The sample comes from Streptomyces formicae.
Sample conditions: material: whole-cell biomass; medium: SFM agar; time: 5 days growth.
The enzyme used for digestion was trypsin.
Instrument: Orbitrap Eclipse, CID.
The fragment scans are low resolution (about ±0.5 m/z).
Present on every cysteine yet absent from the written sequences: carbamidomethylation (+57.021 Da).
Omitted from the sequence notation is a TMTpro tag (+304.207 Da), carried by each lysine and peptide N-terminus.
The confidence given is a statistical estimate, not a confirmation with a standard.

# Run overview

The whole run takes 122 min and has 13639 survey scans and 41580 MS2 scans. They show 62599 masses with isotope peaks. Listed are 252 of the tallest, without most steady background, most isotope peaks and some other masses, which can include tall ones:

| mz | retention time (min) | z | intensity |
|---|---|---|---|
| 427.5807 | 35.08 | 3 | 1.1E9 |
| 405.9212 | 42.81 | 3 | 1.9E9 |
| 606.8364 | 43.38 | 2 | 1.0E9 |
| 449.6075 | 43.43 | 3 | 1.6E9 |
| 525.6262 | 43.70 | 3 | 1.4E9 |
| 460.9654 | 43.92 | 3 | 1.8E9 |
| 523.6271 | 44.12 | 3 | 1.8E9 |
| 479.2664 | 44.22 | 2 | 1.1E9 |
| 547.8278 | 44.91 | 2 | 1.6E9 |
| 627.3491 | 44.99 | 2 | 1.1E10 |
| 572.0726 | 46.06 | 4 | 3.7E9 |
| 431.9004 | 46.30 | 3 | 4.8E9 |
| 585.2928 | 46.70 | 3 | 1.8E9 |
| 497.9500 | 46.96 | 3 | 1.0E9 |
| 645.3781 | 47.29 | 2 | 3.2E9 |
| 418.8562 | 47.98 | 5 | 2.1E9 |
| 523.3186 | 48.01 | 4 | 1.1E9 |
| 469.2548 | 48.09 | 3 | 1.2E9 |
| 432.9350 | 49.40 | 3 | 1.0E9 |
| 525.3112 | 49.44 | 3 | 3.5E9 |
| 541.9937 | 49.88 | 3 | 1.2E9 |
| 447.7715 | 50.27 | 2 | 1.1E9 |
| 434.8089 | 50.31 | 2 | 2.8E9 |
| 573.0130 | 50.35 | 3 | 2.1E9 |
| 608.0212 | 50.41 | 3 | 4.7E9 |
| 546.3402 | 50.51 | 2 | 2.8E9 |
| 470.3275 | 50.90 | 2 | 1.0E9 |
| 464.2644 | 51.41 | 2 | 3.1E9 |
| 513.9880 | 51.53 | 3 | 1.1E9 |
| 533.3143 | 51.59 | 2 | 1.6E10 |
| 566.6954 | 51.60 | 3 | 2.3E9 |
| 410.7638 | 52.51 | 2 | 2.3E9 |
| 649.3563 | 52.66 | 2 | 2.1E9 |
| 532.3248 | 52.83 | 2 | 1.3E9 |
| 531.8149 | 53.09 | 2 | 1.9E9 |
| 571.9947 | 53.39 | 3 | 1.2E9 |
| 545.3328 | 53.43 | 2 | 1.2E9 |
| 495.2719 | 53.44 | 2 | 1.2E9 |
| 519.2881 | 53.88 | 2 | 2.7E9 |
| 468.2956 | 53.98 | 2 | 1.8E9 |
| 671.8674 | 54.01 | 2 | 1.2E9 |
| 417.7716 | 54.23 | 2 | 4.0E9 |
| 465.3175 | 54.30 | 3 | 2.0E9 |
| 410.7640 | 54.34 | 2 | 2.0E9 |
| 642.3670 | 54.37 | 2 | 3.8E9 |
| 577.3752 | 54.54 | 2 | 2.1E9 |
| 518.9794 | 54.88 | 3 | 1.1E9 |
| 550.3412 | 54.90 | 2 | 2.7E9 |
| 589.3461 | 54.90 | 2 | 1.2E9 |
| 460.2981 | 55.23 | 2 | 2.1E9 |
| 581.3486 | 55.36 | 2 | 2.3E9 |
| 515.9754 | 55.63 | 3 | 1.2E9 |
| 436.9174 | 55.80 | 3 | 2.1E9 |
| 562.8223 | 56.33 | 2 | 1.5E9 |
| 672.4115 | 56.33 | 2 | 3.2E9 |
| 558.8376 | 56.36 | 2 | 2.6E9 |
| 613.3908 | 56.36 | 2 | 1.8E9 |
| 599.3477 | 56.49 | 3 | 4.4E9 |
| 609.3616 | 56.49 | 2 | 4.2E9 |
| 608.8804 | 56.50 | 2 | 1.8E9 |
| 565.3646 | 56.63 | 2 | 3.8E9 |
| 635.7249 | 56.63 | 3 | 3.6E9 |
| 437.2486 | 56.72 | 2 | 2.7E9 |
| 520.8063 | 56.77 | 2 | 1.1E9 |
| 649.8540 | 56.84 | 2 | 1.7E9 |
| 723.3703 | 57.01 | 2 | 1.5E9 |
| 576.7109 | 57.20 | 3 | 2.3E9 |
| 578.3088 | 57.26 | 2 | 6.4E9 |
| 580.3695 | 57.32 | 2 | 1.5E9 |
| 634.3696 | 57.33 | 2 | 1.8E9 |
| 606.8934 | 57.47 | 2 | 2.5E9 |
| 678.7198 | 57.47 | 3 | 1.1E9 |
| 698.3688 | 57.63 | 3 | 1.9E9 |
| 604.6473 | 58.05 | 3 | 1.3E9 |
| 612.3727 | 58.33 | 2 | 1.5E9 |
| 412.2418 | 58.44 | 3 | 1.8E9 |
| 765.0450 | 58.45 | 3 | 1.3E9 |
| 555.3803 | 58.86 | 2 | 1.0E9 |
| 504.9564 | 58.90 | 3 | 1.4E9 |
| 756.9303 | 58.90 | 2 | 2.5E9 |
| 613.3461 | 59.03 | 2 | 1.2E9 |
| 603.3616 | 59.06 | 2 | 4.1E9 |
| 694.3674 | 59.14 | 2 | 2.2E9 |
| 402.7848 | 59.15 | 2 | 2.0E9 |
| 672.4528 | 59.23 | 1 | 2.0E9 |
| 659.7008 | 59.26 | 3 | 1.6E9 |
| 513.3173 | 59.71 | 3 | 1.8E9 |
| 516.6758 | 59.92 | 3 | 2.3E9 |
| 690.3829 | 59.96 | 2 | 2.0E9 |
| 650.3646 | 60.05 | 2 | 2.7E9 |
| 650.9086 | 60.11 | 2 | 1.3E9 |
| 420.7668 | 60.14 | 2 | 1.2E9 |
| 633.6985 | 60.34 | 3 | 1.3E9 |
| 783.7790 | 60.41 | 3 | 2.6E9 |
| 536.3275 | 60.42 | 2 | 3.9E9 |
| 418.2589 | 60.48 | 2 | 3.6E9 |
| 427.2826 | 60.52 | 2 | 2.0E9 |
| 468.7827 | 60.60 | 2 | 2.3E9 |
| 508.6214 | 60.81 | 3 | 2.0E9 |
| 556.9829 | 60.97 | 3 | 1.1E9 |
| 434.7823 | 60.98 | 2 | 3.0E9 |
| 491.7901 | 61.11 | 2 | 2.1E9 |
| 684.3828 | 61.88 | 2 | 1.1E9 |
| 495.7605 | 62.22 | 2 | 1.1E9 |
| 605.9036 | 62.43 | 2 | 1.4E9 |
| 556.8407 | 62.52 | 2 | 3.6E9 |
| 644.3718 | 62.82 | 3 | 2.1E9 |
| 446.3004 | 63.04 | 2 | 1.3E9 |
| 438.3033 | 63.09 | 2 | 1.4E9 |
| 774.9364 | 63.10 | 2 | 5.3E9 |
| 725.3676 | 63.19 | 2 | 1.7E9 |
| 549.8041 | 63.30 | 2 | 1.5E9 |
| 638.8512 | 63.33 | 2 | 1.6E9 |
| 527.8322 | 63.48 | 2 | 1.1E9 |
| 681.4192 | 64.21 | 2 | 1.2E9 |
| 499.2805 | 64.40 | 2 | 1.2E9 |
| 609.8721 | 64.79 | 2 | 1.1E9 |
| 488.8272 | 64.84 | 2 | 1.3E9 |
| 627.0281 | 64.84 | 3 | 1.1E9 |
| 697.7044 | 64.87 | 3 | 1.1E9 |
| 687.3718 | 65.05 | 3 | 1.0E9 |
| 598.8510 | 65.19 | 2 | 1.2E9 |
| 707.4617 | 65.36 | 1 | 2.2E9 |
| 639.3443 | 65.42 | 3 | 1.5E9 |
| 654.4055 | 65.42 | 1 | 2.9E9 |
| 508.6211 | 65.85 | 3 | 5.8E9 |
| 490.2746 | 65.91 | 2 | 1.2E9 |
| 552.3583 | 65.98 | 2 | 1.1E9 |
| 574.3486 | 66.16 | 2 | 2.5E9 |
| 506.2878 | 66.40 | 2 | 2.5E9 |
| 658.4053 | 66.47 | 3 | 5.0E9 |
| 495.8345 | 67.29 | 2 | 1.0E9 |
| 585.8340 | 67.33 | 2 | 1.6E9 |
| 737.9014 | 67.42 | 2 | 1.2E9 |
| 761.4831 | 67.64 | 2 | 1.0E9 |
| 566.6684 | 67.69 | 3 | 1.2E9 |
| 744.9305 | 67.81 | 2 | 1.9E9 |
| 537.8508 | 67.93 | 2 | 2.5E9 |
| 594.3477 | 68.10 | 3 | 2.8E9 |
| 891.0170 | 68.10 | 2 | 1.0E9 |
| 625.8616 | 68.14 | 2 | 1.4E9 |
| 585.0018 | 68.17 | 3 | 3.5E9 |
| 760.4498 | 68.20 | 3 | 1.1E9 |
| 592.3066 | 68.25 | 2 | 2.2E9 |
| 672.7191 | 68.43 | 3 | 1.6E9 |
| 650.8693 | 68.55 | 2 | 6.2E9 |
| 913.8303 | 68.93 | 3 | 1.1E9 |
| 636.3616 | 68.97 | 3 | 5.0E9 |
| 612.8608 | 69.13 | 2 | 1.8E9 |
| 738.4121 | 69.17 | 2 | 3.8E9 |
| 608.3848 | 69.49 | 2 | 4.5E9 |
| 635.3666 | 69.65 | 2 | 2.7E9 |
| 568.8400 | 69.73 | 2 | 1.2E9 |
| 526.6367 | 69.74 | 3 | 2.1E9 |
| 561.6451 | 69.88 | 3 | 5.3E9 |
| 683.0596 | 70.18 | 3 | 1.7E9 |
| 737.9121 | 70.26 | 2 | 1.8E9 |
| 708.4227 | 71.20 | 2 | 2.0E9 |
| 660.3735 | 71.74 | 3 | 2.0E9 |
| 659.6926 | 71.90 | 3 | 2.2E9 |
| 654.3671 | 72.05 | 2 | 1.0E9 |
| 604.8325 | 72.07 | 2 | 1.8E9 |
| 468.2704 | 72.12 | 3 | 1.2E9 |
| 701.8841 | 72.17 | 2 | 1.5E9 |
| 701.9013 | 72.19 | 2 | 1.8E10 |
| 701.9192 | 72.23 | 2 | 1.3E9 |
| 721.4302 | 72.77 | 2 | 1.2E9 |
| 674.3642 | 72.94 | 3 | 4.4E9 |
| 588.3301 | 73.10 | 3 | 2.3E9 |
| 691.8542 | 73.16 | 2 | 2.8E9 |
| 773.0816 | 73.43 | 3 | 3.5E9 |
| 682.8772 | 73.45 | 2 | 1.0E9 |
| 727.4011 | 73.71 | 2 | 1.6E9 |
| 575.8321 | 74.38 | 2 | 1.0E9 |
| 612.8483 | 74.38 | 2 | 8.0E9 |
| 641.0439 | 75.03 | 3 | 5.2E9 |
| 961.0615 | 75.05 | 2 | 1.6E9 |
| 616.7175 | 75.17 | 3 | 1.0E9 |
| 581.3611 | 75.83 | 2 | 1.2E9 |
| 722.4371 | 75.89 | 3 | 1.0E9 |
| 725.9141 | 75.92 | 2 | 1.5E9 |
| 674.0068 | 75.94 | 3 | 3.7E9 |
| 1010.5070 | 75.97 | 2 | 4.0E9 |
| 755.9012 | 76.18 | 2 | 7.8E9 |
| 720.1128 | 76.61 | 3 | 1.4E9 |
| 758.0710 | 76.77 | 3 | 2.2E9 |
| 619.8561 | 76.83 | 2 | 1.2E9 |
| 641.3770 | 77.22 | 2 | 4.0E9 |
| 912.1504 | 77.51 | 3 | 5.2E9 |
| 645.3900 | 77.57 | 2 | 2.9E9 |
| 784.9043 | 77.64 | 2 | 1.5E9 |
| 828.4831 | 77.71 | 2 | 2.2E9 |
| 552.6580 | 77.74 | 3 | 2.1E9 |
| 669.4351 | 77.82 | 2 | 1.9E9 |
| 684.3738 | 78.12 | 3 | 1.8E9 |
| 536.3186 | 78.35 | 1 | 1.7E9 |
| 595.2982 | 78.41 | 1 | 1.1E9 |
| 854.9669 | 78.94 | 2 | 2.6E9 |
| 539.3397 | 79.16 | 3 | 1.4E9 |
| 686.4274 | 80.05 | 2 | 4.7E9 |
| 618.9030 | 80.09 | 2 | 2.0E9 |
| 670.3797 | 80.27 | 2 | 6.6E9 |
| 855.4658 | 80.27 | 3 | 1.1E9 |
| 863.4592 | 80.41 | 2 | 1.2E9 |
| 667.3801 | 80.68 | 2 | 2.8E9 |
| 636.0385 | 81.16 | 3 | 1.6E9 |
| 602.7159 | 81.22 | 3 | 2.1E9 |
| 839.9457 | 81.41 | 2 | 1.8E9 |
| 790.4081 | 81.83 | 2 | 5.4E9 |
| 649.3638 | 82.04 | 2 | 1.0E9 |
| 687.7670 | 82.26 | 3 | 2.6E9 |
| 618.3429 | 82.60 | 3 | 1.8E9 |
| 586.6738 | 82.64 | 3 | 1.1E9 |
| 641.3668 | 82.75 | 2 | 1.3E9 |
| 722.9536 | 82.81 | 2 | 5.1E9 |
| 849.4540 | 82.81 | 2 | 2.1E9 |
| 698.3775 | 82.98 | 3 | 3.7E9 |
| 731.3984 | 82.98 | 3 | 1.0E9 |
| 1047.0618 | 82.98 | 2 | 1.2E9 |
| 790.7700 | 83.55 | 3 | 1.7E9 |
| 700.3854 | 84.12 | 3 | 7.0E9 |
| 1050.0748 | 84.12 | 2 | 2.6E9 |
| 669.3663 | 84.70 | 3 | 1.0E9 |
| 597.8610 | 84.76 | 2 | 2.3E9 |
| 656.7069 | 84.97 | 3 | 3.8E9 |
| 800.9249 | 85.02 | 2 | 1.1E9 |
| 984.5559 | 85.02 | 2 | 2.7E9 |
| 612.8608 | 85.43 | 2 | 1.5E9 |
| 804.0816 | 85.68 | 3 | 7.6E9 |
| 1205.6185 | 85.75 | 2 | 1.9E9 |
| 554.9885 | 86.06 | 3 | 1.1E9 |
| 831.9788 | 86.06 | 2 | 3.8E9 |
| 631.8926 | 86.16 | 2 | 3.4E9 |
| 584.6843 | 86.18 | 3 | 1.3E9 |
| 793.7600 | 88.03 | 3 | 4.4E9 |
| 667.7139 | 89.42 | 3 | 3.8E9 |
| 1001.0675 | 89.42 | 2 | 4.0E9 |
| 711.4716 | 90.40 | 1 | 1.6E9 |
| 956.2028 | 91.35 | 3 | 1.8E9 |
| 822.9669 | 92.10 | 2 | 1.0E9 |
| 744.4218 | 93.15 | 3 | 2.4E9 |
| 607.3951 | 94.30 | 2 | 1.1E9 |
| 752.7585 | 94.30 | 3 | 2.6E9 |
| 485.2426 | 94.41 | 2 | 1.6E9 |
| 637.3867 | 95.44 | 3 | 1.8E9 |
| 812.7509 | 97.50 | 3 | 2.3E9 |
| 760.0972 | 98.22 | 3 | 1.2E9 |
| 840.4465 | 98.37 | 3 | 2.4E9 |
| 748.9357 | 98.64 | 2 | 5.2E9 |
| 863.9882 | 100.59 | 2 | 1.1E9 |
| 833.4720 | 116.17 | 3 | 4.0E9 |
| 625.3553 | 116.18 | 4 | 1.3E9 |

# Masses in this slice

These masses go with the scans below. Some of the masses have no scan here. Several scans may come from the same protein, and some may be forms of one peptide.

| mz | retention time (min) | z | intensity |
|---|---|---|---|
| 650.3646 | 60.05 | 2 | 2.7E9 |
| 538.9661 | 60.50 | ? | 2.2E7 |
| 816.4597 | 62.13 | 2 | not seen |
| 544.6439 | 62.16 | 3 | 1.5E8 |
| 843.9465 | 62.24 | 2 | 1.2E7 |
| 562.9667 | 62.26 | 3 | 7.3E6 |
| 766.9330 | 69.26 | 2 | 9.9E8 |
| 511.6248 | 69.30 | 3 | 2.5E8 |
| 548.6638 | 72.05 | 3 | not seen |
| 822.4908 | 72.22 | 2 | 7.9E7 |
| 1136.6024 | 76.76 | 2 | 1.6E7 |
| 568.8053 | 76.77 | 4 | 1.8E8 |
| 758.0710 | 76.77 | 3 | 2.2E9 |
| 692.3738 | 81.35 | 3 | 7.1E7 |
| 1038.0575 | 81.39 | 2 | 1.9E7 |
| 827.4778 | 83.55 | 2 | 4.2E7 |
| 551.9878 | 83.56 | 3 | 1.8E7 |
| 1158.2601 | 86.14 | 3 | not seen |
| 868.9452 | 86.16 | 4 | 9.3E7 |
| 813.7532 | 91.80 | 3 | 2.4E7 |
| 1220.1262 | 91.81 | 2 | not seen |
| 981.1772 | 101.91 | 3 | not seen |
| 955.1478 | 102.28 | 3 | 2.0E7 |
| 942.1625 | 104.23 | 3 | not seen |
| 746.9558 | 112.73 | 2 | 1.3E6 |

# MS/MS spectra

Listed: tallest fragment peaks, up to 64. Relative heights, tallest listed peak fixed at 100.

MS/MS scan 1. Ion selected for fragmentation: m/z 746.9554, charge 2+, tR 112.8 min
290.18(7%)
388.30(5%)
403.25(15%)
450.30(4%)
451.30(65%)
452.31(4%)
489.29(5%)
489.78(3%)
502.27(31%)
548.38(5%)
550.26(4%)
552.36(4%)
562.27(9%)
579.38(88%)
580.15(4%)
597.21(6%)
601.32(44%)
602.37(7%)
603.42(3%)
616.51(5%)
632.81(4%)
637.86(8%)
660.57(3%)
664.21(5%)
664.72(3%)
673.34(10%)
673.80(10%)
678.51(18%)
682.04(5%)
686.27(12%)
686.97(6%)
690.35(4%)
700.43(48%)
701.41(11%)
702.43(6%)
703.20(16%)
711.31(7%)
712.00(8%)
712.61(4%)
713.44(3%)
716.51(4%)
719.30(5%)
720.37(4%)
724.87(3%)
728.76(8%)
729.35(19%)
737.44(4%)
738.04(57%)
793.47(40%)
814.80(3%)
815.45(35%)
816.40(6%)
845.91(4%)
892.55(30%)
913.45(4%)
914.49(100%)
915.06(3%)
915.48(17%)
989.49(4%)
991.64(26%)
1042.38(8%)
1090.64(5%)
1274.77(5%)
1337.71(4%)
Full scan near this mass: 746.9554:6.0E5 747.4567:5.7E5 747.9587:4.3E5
Fragment annotation: none made
Proposed sequence: none found

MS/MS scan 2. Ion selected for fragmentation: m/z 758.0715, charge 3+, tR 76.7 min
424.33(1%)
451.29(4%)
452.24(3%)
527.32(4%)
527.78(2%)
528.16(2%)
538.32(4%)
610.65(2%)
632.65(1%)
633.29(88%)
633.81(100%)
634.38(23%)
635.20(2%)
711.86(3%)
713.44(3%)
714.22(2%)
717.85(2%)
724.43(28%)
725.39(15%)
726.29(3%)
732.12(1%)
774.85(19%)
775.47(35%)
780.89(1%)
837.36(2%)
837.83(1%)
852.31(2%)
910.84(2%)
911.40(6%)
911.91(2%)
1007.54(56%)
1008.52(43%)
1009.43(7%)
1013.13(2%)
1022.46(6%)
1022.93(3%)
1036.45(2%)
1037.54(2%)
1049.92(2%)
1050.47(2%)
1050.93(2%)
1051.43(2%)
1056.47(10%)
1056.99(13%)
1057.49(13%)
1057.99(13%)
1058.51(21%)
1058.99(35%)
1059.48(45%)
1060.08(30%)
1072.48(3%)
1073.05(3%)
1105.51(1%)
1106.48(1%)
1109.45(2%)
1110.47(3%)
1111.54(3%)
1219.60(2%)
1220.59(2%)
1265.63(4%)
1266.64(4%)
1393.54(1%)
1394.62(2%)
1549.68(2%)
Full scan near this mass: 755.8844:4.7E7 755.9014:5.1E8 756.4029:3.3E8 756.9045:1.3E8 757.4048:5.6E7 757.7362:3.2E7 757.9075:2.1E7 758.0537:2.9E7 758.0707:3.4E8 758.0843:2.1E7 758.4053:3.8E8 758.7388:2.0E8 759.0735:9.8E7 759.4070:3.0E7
Fragment annotation:
y1	451.29
b6^2	527.32
y2	538.32
b8^2	633.81
b3	713.44
y3	724.43
y3 13C	725.39
b11^2	774.85
y12^2	837.36
b13^2	911.91
y6	1007.54
y6 13C	1008.52
b6-NH3	1036.45
y8	1219.60
b8	1265.63
b8 13C	1266.64
Proposed sequence: FFNPSRPDPADWSK - 0.99

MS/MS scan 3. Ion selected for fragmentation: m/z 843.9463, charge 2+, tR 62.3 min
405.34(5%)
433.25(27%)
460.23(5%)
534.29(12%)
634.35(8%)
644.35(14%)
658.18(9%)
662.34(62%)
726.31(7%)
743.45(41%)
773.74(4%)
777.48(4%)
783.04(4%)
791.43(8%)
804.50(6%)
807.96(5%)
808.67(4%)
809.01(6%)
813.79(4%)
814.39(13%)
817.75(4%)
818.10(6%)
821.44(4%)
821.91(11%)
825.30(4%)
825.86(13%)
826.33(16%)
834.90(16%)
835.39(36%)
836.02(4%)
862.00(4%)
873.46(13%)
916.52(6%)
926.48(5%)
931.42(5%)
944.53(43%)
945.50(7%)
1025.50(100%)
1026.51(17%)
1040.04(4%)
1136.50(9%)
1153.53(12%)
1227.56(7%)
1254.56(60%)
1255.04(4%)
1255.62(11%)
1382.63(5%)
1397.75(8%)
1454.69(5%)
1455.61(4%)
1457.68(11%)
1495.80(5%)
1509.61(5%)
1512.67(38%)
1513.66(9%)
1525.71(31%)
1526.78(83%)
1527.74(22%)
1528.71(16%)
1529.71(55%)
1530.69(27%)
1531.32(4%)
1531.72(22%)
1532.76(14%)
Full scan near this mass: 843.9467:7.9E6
Fragment annotation:
a1	405.34
b1	433.25
y4	460.23
b2	534.29
a3	634.35
b3-H2O	644.35
b3	662.34
y6-NH3	726.31
y6	743.45
y7	814.39
p-H2O^2	835.39
b5	873.46
a6	916.52
b6-H2O	926.48
b6	944.53
b6 13C	945.50
y9	1025.50
y9 13C	1026.51
y10-NH3	1136.50
y10	1153.53
b8	1227.56
y11	1254.56
b10	1397.75
b11-NH3	1495.80
b11	1512.67
b11 13C	1513.66
Proposed sequence: QTQPNAPWGLDR - 0.99

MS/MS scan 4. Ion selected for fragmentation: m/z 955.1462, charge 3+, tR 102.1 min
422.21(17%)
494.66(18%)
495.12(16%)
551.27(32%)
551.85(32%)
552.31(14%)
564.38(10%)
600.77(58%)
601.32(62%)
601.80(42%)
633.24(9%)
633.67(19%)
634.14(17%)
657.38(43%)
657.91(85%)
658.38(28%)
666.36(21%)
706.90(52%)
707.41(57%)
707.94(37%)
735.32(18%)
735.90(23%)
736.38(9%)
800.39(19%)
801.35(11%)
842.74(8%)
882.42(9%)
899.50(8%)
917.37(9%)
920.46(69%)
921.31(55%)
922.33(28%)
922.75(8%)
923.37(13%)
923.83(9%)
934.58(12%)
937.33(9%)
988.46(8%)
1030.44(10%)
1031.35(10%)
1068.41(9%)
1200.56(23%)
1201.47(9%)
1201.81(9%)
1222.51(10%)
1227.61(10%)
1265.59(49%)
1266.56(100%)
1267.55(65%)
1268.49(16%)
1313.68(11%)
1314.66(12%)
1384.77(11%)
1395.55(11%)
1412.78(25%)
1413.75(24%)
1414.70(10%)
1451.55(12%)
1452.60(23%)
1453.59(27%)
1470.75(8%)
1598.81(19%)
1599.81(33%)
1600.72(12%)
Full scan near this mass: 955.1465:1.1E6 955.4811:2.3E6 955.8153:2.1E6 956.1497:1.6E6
Fragment annotation:
y3	422.21
a3	564.38
y11^2	633.24
b10^2	657.38
b11^2	706.90
b12^2	735.90
b13^2	800.39
y16^2	882.42
b6	917.37
y8	920.46
b7	988.46
b9	1200.56
b9 13C	1201.47
y23^2	1222.51
y11	1265.59
b10	1313.68
a11	1384.77
b11	1412.78
b11 13C	1413.75
y13	1451.55
b13	1598.81
Proposed sequence: DGDPLDALVLVGEPTFPGCAISCR - 0.90

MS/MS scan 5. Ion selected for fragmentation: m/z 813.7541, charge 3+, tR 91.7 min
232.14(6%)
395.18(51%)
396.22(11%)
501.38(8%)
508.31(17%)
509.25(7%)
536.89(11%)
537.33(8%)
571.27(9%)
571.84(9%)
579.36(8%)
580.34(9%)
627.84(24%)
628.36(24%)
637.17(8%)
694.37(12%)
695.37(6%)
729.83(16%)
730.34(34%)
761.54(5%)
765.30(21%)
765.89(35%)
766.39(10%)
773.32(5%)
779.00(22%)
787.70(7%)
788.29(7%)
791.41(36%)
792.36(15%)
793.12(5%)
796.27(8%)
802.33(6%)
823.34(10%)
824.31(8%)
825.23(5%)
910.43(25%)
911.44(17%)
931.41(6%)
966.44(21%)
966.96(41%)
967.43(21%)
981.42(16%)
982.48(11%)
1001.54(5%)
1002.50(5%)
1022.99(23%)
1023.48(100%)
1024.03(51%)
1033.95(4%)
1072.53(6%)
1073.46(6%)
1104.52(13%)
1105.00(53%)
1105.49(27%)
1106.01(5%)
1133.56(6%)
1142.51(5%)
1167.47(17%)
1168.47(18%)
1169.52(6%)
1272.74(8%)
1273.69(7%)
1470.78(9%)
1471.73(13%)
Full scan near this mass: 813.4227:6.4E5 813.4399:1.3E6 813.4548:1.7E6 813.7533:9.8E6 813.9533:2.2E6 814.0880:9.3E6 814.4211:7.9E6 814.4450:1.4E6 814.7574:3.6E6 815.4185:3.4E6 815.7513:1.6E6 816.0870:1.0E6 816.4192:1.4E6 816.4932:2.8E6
Fragment annotation:
y2	232.14
y3	395.18
y3 13C	396.22
b8^2	501.38
y4	508.31
y4 13C	509.25
b9^2	536.89
b10-H2O^2	571.27
y5	579.36
b10^2	580.34
b11-H2O^2	627.84
y6	694.37
y6 13C	695.37
b12^2	730.34
b13^2	765.89
b6-H2O	773.32
b6	791.41
b6 13C	792.36
y7	823.34
y8	910.43
y8 13C	911.44
b16^2	931.41
b17^2	966.96
y9	981.42
y9 13C	982.48
b8	1001.54
b18^2	1023.48
b9	1072.53
b19^2	1105.00
b20^2	1133.56
y10	1167.47
b11	1272.74
b11 13C	1273.69
Proposed sequence: ASAEGAPIASLWASEDAIYGR - 0.99

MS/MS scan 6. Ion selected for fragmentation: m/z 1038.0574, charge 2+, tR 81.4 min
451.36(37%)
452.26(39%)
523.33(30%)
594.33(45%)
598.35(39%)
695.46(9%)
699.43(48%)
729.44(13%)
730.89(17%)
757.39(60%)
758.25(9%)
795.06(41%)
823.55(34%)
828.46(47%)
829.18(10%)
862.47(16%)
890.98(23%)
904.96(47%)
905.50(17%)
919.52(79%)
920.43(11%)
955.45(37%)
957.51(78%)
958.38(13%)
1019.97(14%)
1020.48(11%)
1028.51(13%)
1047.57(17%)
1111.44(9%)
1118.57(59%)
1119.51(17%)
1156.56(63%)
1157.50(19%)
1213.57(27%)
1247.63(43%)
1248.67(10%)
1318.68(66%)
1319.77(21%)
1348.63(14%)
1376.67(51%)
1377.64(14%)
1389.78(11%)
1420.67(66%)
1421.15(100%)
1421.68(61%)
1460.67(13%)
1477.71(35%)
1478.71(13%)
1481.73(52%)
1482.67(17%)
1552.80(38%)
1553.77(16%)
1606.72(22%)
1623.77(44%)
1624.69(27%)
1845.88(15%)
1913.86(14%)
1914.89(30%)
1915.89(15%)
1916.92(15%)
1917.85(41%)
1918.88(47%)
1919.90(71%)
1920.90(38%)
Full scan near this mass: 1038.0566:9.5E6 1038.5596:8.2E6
Fragment annotation:
y1	451.36
b1	452.26
b2	523.33
b3	594.33
y2	598.35
y3	699.43
a4	729.44
b4	757.39
b4 13C	758.25
b5	828.46
y4	862.47
y5	919.52
y5 13C	920.43
b6	957.51
b6 13C	958.38
b7	1028.51
y6	1047.57
y7	1118.57
y7 13C	1119.51
b8	1156.56
b8 13C	1157.50
b9	1213.57
y8	1247.63
y8 13C	1248.67
y9	1318.68
y9 13C	1319.77
a10	1348.63
b10	1376.67
b10 13C	1377.64
b11-NH3	1460.67
b11	1477.71
b11 13C	1478.71
y10	1481.73
y10 13C	1482.67
y11	1552.80
y11 13C	1553.77
b12-H2O	1606.72
y12	1623.77
Proposed sequence: FAAYAEAQGYTFK - 0.99

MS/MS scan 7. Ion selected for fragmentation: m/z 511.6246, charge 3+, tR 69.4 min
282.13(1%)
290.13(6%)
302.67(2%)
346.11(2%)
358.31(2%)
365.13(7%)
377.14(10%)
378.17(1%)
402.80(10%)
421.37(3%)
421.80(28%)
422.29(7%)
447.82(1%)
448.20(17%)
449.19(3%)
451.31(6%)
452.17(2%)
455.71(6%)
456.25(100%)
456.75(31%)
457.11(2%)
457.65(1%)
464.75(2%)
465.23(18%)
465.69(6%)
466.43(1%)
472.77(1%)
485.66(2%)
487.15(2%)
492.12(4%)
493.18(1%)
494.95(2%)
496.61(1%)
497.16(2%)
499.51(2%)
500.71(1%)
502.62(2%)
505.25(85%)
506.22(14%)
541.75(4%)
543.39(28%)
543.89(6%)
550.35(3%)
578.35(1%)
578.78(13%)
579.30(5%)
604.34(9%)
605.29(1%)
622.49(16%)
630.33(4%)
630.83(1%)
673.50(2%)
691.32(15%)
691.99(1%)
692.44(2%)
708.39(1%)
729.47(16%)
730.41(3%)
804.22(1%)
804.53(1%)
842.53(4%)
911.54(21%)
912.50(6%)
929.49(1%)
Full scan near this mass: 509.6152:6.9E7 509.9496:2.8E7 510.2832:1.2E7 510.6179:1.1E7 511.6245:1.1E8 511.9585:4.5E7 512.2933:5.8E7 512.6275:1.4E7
Fragment annotation:
y2	290.13
y6^2	302.67
y7^2	346.11
y3	377.14
y3 13C	378.17
y8^2	402.80
b5^2	421.80
y4	448.20
y4 13C	449.19
b6-H2O^2	456.25
b6^2	465.23
y5-H2O	487.15
y5	505.25
y5 13C	506.22
b8^2	543.39
b9^2	578.78
y6	604.34
y6 13C	605.29
b10^2	622.49
b3	630.33
y7	691.32
b4	729.47
b4 13C	730.41
b5	842.53
b6-H2O	911.54
b6-H2O 13C	912.50
Proposed sequence: VPEVISVGASDR - 0.99

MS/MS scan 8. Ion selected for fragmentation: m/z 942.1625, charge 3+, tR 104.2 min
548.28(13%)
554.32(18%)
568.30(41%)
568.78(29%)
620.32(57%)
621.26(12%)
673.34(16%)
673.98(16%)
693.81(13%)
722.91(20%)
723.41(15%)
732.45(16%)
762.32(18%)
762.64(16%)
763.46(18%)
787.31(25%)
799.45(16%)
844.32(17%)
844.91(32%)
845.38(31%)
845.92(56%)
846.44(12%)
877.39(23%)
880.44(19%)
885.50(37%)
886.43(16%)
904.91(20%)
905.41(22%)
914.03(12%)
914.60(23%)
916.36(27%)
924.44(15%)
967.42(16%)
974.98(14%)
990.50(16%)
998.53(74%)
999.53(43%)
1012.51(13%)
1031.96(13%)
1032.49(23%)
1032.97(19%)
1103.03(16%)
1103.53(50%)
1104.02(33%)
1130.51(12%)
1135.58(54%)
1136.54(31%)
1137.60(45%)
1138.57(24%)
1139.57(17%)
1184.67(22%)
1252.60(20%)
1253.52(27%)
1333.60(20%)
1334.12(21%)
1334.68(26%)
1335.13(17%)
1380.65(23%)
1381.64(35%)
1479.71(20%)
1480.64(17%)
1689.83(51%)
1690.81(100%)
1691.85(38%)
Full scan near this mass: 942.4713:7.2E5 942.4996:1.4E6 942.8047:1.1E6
Fragment annotation:
y5	548.28
b8^2	568.30
b3	620.32
b3 13C	621.26
b10^2	673.34
b11^2	722.91
y7	762.32
b13^2	844.91
y15^2	845.92
y8	877.39
b6	885.50
b6 13C	886.43
y16-H2O^2	904.91
y16^2	914.03
b15^2	974.98
y9	990.50
b7	998.53
b7 13C	999.53
b16^2	1032.49
y20^2	1103.53
b8	1135.58
b8 13C	1136.54
y10	1137.60
y10 13C	1138.57
y11	1252.60
y12	1380.65
y13	1479.71
y13 13C	1480.64
y15	1689.83
Proposed sequence: GEEPPALHPLVQDFLDTLTSGQR - 0.99

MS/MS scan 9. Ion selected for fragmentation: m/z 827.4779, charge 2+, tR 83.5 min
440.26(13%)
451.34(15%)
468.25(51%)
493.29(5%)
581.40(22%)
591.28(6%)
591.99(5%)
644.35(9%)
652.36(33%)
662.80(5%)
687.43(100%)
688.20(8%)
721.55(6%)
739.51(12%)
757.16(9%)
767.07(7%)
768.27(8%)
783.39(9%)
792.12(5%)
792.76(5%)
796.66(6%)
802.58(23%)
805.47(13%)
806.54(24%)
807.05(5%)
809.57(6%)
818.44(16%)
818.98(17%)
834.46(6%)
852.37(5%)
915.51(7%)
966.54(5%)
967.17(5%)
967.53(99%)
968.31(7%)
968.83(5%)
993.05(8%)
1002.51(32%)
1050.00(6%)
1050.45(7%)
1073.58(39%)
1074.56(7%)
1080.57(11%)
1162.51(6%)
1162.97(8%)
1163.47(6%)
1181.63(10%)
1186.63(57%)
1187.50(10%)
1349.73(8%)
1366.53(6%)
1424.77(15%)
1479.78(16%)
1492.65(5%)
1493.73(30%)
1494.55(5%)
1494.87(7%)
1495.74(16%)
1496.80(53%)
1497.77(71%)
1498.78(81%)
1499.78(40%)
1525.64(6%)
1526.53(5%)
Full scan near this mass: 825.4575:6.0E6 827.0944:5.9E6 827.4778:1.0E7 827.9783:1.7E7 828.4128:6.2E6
Fragment annotation:
a1	440.26
b1	468.25
b2	581.40
b3	652.36
y6	687.43
b4	739.51
y7	802.58
p-H2O^2	818.44
b5-H2O	834.46
b5	852.37
y8	915.51
b6	967.53
y9	1002.51
y10	1073.58
y10 13C	1074.56
b7	1080.57
b8	1181.63
y11	1186.63
y11 13C	1187.50
b10-NH3	1349.73
b11	1479.78
Proposed sequence: YLASIDLTGQIR - 0.99

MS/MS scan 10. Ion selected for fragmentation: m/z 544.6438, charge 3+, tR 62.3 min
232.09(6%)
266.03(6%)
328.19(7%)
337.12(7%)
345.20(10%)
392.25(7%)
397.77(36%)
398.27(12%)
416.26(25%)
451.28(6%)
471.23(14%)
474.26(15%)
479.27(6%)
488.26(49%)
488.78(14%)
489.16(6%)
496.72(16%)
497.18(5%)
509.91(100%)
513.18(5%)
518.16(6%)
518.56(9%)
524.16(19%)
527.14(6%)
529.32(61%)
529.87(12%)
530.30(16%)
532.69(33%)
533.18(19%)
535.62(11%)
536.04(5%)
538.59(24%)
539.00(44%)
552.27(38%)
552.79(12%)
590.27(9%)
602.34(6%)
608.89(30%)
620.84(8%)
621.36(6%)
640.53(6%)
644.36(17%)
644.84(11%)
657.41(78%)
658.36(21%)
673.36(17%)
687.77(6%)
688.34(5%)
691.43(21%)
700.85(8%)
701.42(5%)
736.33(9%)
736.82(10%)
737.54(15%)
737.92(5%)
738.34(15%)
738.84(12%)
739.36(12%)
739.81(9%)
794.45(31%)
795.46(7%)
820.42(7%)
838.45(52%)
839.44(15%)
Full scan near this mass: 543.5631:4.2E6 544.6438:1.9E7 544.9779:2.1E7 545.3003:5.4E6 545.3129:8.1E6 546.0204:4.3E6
Fragment annotation:
y2	232.09
y3-NH3	328.19
y3	345.20
b1	392.25
y7^2	397.77
y4	416.26
y8^2 or b2-H2O	471.23
b6-H2O^2	479.27
b6^2	488.26
y5	529.32
p-H2O^3	539.00
b7^2	552.27
b3	590.27
b8^2	608.89
y11^2	620.84
b9^2	644.36
y6	657.41
y6 13C	658.36
b4-H2O	673.36
b4	691.43
b10^2	700.85
y7	794.45
y7 13C	795.46
b5-H2O	820.42
b5	838.45
b5 13C	839.44
Proposed sequence: SPTTFHQLALGR - 0.99

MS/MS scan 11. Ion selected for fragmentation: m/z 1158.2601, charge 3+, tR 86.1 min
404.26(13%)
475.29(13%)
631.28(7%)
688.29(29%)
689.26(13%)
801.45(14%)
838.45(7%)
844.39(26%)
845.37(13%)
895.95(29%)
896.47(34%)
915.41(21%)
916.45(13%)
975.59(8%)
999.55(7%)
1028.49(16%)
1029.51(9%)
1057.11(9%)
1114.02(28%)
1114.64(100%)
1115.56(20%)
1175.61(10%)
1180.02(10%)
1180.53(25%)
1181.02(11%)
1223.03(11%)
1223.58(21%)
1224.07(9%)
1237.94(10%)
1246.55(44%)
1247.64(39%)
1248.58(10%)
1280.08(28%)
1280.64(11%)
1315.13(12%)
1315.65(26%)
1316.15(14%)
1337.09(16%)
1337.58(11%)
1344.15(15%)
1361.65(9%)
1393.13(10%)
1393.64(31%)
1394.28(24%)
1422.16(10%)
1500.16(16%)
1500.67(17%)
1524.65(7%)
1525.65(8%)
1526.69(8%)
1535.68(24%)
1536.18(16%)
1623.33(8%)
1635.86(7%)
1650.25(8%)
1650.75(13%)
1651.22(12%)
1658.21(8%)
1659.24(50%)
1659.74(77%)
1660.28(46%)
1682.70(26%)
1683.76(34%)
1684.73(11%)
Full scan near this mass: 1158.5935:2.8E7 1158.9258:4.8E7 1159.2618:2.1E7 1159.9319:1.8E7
Fragment annotation:
b1	404.26
b2	475.29
y5	631.28
y6	688.29
y6 13C	689.26
b5	801.45
b10^2	838.45
y8	844.39
y8 13C	845.37
b11^2	896.47
y9	915.41
y9 13C	916.45
b7	999.55
y10	1028.49
y10 13C	1029.51
b15^2	1114.02
y11	1175.61
y19^2	1180.53
b17^2	1223.58
y20^2	1237.94
y12	1246.55
y12 13C	1247.64
b18^2	1280.08
b19^2	1315.65
y22^2	1337.09
b20^2	1344.15
y13	1361.65
b21^2	1393.13
y23^2	1394.28
b22^2	1422.16
y25^2	1500.16
y14	1524.65
y14 13C	1525.65
y26^2	1535.68
b26^2	1650.25
y16	1682.70
Proposed sequence: VAPNDVVDKEDSAYDAFLAGVGPAQCR - 0.99

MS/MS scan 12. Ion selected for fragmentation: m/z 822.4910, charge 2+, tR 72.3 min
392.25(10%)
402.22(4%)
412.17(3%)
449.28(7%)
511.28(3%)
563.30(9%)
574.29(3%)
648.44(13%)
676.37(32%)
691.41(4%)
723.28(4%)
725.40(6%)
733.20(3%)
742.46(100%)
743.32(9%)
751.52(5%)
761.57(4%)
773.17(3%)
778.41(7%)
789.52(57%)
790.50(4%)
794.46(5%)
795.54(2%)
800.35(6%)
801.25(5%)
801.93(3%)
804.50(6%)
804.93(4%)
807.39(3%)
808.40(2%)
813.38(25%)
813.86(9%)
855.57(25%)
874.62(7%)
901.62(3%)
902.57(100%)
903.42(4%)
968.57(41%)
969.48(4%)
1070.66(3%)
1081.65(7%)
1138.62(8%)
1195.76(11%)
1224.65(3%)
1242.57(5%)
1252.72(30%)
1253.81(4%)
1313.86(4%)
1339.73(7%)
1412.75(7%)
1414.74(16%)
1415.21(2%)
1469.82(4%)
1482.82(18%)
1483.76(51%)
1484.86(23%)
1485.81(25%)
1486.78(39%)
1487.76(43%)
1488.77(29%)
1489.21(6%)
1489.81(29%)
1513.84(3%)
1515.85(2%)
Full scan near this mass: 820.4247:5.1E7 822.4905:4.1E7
Fragment annotation:
b1	392.25
y4	402.22
b2	449.28
b4	563.30
y6	574.29
a5	648.44
b5	676.37
y8-NH3	725.40
y8	742.46
y8 13C	743.32
a6	761.57
b6	789.52
b6 13C	790.50
p-H2O^2	813.38
y9	855.57
a7	874.62
b7	902.57
b7 13C	903.42
y10	968.57
y10 13C	969.48
b9	1070.66
y11	1081.65
y12	1138.62
y13	1195.76
b11-H2O	1224.65
y14	1252.72
y14 13C	1253.81
b12	1313.86
b13	1412.75
b14	1469.82
Proposed sequence: SGGGILIPATAAVGR - 0.99

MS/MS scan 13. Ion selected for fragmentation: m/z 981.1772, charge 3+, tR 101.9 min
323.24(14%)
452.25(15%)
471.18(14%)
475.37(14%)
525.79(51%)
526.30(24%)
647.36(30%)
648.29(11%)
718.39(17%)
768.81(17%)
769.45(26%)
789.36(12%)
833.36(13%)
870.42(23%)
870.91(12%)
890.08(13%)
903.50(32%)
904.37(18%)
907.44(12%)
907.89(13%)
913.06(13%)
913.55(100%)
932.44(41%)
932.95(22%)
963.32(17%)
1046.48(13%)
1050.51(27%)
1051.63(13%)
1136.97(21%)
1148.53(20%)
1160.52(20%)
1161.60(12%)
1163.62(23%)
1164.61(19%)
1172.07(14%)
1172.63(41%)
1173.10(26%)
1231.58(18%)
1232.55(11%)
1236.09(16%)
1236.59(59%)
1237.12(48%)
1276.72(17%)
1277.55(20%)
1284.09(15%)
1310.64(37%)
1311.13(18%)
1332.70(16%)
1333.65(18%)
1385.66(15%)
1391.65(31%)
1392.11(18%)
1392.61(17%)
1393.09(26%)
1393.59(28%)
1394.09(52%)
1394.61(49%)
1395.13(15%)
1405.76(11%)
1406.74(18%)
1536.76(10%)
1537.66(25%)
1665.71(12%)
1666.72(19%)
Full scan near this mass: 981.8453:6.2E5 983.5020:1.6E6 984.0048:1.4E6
Fragment annotation: none made
Proposed sequence: unassigned

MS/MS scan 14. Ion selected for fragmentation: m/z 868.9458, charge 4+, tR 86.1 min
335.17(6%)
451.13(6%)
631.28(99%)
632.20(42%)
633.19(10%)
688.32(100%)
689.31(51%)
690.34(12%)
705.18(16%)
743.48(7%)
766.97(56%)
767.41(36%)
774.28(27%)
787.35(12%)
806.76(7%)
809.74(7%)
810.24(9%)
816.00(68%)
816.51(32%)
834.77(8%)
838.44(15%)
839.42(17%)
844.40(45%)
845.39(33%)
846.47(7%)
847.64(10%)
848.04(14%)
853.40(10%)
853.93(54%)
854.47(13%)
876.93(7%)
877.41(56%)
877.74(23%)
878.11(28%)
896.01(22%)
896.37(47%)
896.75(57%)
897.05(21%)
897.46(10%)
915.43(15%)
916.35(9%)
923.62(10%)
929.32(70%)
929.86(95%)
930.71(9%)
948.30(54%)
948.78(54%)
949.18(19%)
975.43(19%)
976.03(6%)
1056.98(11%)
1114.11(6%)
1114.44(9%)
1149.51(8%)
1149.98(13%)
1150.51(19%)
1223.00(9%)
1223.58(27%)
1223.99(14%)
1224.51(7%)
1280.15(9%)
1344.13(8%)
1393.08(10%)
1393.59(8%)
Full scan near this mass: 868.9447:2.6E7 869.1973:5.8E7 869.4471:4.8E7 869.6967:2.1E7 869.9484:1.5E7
The same neutral mass as scan 11, at another charge and at about the same time. The peaks in common include scan 11's b17^2, b18^2, b20^2, b21^2, y5, y6, y8 and y9.
Fragment annotation:
y2	335.17
y5	631.28
y5 13C	632.20
y6	688.32
y6 13C	689.31
b9^2	774.28
y7	787.35
b10^2	838.44
y8	844.40
b11^2	896.37
y9	915.43
y9 13C	916.35
y23^3	929.86
b13^2	975.43
b14^2	1056.98
b15^2	1114.11
b16^2	1149.98
b17^2	1223.58
b18^2	1280.15
b20^2	1344.13
b21^2	1393.08
Proposed sequence: VAPNDVVDKEDSAYDAFLAGVGPAQCR - 0.99

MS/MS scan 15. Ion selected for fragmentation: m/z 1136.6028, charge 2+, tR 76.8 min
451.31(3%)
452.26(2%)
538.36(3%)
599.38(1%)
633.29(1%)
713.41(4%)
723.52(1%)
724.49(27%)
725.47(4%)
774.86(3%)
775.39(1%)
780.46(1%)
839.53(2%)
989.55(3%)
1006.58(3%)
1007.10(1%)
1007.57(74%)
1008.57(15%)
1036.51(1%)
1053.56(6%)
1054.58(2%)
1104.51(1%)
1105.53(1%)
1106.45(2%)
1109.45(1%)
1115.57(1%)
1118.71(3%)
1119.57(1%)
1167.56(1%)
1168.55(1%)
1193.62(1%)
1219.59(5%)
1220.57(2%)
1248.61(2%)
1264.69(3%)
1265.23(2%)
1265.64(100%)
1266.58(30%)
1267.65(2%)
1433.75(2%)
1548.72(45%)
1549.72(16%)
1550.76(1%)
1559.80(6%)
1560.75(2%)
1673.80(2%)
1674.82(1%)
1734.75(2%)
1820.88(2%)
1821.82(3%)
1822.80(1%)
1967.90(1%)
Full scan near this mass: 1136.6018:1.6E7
Same neutral mass as scan 2, at another charge and at about the same time. Recurring here: scan 2's b3, b8, b11^2, y1, y2, y3, y6 and y8.
Fragment annotation:
y1	451.31
y2	538.36
b2	599.38
b3	713.41
y3	724.49
y3 13C	725.47
b11^2	774.86
y6-H2O	989.55
y6	1007.57
y6 13C	1008.57
b6-NH3	1036.51
b6	1053.56
b6 13C	1054.58
y7-H2O	1104.51
y8	1219.59
y8 13C	1220.57
b8-NH3	1248.61
b8	1265.64
b8 13C	1266.58
b10	1433.75
b11	1548.72
b11 13C	1549.72
y11	1559.80
y11 13C	1560.75
y12	1673.80
y12 13C	1674.82
b12	1734.75
b13	1821.82
b13 13C	1822.80
Proposed sequence: FFNPSRPDPADWSK - 0.99

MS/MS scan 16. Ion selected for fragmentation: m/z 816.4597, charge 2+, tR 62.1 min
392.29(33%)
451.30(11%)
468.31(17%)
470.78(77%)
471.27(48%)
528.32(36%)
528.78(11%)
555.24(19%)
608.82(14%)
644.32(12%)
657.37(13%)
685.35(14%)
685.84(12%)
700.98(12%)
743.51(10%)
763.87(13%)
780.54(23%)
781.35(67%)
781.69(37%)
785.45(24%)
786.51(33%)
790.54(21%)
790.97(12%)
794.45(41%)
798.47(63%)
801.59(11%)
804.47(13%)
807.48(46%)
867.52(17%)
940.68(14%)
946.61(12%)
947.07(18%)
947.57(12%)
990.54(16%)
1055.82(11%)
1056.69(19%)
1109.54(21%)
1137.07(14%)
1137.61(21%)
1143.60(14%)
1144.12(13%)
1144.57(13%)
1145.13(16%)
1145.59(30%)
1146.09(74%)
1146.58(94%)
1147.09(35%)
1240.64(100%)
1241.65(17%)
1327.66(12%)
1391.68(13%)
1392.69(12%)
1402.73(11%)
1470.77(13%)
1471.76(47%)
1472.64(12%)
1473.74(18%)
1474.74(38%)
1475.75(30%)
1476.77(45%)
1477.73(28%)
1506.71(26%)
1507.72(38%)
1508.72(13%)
Same neutral mass as scan 10, in a different charge state and at about the same time. Recurring here: scan 10's b1, y6 and y7.
Fragment annotation:
b1	392.29
y8^2 or b2-H2O	471.27
y6	657.37
y7	794.45
p-H2O^2	807.48
y10	1143.60
y11	1240.64
y11 13C	1241.65
Proposed sequence: SPTTFHQLALGR - 0.90

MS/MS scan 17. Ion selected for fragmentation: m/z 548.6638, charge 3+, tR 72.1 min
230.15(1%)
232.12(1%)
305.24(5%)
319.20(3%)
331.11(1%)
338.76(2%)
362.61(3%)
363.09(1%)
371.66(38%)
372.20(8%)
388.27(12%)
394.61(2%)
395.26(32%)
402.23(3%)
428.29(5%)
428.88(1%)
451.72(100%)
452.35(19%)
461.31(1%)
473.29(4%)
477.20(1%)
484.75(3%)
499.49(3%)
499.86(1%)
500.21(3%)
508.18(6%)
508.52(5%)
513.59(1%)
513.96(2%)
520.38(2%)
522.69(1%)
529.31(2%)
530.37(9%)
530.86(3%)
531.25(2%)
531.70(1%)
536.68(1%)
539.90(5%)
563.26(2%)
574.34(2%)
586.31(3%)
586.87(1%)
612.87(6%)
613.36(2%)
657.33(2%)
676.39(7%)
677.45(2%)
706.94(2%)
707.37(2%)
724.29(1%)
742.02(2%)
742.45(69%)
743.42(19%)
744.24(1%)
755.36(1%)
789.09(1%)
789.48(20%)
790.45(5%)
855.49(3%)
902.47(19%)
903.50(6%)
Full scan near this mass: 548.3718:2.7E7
The same neutral mass as scan 12, at another charge and at about the same time. The peaks in common include that scan's b5, b6, b7, y4, y6, y8 and y9.
Fragment annotation:
y8^2	371.66
b6^2	395.26
y4	402.23
y9^2	428.29
b7^2	451.72
y5	473.29
y10^2	484.75
b8^2	500.21
y6	574.34
b10^2	586.31
b11-H2O^2	612.87
b12^2	657.33
b5	676.39
b5 13C	677.45
b13^2	706.94
y8	742.45
y8 13C	743.42
b6	789.48
b6 13C	790.45
y9	855.49
b7	902.47
b7 13C	903.50
Proposed sequence: SGGGILIPATAAVGR - 0.99

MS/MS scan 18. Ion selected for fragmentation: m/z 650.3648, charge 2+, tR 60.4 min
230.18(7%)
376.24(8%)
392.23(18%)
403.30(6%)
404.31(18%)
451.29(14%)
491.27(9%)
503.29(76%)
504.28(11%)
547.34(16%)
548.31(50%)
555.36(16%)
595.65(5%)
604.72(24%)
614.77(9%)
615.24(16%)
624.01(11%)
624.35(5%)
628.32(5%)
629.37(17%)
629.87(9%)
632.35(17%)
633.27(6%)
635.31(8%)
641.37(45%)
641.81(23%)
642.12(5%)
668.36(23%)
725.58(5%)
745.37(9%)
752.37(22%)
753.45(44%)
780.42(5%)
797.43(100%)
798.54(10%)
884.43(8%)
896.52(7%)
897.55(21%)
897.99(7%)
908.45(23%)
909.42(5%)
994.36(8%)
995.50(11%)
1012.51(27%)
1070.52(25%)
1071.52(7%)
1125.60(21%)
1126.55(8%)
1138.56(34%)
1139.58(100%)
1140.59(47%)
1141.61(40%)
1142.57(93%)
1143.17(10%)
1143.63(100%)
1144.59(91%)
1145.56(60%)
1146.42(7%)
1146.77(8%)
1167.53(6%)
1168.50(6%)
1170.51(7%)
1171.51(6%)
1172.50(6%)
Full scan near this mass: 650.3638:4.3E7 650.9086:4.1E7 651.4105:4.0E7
Fragment annotation:
b1	392.23
y4	503.29
y4 13C	504.28
b2	555.36
y5-NH3	615.24
y5	632.35
y5 13C	633.27
p-H2O^2	641.37
b3	668.36
y6	745.37
b4-NH3	780.42
b4	797.43
b4 13C	798.54
b5	884.43
y7	908.45
y7 13C	909.42
b6-H2O	994.36
b6-NH3	995.50
b6	1012.51
b7	1125.60
b7 13C	1126.55
Proposed sequence: SYLESQLR - 0.99

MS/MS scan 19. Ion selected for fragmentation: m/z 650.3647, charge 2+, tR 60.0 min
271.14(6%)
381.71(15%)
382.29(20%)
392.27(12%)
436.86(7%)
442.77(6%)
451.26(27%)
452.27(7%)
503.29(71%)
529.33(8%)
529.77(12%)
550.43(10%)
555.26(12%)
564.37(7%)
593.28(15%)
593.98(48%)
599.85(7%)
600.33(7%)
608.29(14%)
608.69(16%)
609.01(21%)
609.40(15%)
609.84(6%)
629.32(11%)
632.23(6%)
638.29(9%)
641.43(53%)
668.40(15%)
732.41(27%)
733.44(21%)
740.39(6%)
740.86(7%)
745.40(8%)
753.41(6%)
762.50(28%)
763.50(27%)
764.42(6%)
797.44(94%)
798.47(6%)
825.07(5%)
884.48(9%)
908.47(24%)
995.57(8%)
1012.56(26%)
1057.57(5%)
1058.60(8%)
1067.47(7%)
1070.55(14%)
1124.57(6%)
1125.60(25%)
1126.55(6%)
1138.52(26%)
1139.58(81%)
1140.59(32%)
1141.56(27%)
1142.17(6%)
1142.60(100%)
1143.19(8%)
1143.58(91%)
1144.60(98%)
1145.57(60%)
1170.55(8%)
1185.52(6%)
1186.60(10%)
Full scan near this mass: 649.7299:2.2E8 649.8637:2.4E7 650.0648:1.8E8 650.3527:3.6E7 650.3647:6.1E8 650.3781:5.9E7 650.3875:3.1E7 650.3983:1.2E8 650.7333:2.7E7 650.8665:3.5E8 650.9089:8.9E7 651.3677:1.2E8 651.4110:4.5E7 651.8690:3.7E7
Same precursor as scan 18 and at about the same time. The peaks in common include scan 18's b4, b5, b6, b7, y4, y5, y6 and y7.
Fragment annotation:
y2-NH3	271.14
b1	392.27
y4	503.29
b2	555.26
y5	632.23
p-H2O^2	641.43
b3	668.40
y6	745.40
b4	797.44
b4 13C	798.47
b5	884.48
y7	908.47
b6-NH3	995.57
b6	1012.56
b7	1125.60
b7 13C	1126.55
Proposed sequence: SYLESQLR - 0.99

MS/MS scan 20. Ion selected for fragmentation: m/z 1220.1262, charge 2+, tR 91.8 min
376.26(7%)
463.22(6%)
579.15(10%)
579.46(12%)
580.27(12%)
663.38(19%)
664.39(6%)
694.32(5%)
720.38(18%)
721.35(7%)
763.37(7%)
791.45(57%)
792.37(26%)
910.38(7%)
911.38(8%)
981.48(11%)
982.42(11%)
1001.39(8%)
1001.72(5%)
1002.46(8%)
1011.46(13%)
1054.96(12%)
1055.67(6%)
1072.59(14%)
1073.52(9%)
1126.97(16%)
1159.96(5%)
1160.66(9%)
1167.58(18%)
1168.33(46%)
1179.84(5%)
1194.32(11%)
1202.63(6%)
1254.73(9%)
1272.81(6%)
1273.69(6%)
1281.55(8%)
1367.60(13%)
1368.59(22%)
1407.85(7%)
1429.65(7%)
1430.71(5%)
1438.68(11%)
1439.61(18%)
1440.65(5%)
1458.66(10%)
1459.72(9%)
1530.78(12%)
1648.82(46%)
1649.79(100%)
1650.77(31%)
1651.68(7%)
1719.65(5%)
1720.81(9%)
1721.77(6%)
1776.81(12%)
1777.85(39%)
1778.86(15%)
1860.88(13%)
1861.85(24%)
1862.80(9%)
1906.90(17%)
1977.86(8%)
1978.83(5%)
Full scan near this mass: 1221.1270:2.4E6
The same neutral mass as scan 5, at another charge and at about the same time. The peaks in common include that scan's b8, b9, b11, y5, y6, y8, y9 and y10.
Fragment annotation:
b1	376.26
b2	463.22
y5	579.46
b4	663.38
b4 13C	664.39
y6	694.32
b5	720.38
b5 13C	721.35
a6	763.37
b6	791.45
b6 13C	792.37
y8	910.38
y9	981.48
b8	1001.72
b9	1072.59
b9 13C	1073.52
y10	1167.58
b11-H2O	1254.73
b11	1272.81
y12	1367.60
y13	1438.68
b12	1458.66
b12 13C	1459.72
y15	1648.82
y17	1776.81
b16	1860.88
Proposed sequence: ASAEGAPIASLWASEDAIYGR - 0.99

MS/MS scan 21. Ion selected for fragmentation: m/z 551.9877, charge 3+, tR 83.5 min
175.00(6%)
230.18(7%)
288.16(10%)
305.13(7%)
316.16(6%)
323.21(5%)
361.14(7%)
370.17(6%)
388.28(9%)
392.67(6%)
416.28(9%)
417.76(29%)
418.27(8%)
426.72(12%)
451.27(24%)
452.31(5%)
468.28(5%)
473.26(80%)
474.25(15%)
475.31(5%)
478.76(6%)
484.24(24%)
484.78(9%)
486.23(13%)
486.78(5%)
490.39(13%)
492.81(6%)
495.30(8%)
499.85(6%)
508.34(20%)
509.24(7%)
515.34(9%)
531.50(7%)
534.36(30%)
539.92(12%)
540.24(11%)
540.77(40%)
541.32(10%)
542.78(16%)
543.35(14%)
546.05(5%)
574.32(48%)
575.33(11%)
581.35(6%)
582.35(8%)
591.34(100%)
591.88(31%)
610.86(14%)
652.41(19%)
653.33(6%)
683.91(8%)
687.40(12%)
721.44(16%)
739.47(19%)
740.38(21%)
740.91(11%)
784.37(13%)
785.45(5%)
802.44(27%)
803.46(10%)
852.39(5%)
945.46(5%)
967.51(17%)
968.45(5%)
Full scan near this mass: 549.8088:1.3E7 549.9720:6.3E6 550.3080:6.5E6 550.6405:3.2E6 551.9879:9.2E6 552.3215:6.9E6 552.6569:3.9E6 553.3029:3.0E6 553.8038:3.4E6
The same neutral mass as scan 9, in a different charge state and at about the same time. The peaks in common include scan 9's b1, b2, b3, b4, b5, b6, y6 and y7.
Fragment annotation:
y1	175.00
y2	288.16
y7-H2O^2	392.67
y3	416.28
b1	468.28
y4	473.26
y4 13C	474.25
b6^2	484.24
y9-H2O^2	492.81
b7^2	540.77
y5	574.32
y5 13C	575.33
b2	581.35
b8-H2O^2	582.35
b8^2	591.34
b9-H2O^2	610.86
b3	652.41
b3 13C	653.33
b10^2	683.91
y6	687.40
b4-H2O	721.44
b4	739.47
b11^2	740.38
y7	802.44
y7 13C	803.46
b5	852.39
b6	967.51
b6 13C	968.45
Proposed sequence: YLASIDLTGQIR - 0.99

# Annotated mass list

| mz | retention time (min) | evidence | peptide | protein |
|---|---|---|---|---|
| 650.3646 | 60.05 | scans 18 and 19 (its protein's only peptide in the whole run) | SYLESQLR | Cell wall synthesis protein Wag31 (A0A291Q6F7) (rests on one peptide) |
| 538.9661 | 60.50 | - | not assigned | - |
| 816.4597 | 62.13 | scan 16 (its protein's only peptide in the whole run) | SPTTFHQLALGR | ABC transporter ATP-binding protein (A0A291Q5C0) (rests on one peptide) |
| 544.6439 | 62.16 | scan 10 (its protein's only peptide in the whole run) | SPTTFHQLALGR | ABC transporter ATP-binding protein (A0A291Q5C0) (rests on one peptide) |
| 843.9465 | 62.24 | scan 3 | QTQPNAPWGLDR | Alkaline serine exoprotease A (A0A291Q224) |
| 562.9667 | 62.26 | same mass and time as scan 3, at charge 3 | QTQPNAPWGLDR | Alkaline serine exoprotease A (A0A291Q224) |
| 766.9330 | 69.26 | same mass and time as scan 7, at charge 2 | VPEVISVGASDR | Alkaline serine exoprotease A (A0A291Q224) |
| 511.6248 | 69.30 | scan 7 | VPEVISVGASDR | Alkaline serine exoprotease A (A0A291Q224) |
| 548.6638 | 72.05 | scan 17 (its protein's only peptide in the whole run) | SGGGILIPATAAVGR | 10 kDa chaperonin (A0A291Q8K8) (rests on one peptide) |
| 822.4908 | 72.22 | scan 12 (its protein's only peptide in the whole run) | SGGGILIPATAAVGR | 10 kDa chaperonin (A0A291Q8K8) (rests on one peptide) |
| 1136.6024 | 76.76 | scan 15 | FFNPSRPDPADWSK | Secreted tripeptidyl aminopeptidase (A0A291Q868) |
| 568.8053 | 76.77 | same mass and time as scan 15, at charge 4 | FFNPSRPDPADWSK | Secreted tripeptidyl aminopeptidase (A0A291Q868) |
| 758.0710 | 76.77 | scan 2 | FFNPSRPDPADWSK | Secreted tripeptidyl aminopeptidase (A0A291Q868) |
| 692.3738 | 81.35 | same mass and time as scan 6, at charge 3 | FAAYAEAQGYTFK | Secreted tripeptidyl aminopeptidase (A0A291Q868) |
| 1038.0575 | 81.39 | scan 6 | FAAYAEAQGYTFK | Secreted tripeptidyl aminopeptidase (A0A291Q868) |
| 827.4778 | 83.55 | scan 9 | YLASIDLTGQIR | Enhanced intracellular survival protein (A0A291QA97) |
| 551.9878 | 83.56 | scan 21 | YLASIDLTGQIR | Enhanced intracellular survival protein (A0A291QA97) |
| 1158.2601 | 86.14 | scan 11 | VAPNDVVDKEDSAYDAFLAGVGPAQCR | Secreted tripeptidyl aminopeptidase (A0A291Q868) |
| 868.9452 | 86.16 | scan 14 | VAPNDVVDKEDSAYDAFLAGVGPAQCR | Secreted tripeptidyl aminopeptidase (A0A291Q868) |
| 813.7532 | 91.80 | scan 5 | ASAEGAPIASLWASEDAIYGR | Enhanced intracellular survival protein (A0A291QA97) |
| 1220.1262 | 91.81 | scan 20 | ASAEGAPIASLWASEDAIYGR | Enhanced intracellular survival protein (A0A291QA97) |
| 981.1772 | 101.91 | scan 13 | not assigned | - |
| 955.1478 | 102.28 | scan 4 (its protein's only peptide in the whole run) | DGDPLDALVLVGEPTFPGCAISCR | ppa (rests on one peptide) |
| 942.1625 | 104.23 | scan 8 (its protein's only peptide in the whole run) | GEEPPALHPLVQDFLDTLTSGQR | YwqJ-like deaminase (A0A291Q9G6) (rests on one peptide) |
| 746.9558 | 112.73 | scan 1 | not assigned | - |

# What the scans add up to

- Scans 2, 6, 11, 14 and 15: 3 peptides of Secreted tripeptidyl aminopeptidase (KY5_2903c, A0A291Q868). These scans cover residues 140-153, 208-234 and 255-267 of its 483 residues.
- Scans 3 and 7: 2 peptides of Alkaline serine exoprotease A (KY5_0516c, A0A291Q224). These scans cover residues 133-144 and 306-317 of its 414 residues.
- Scans 5, 9, 20 and 21: 2 peptides of Enhanced intracellular survival protein (KY5_3702, A0A291QA97). These scans cover residues 106-126 and 258-269 of its 409 residues.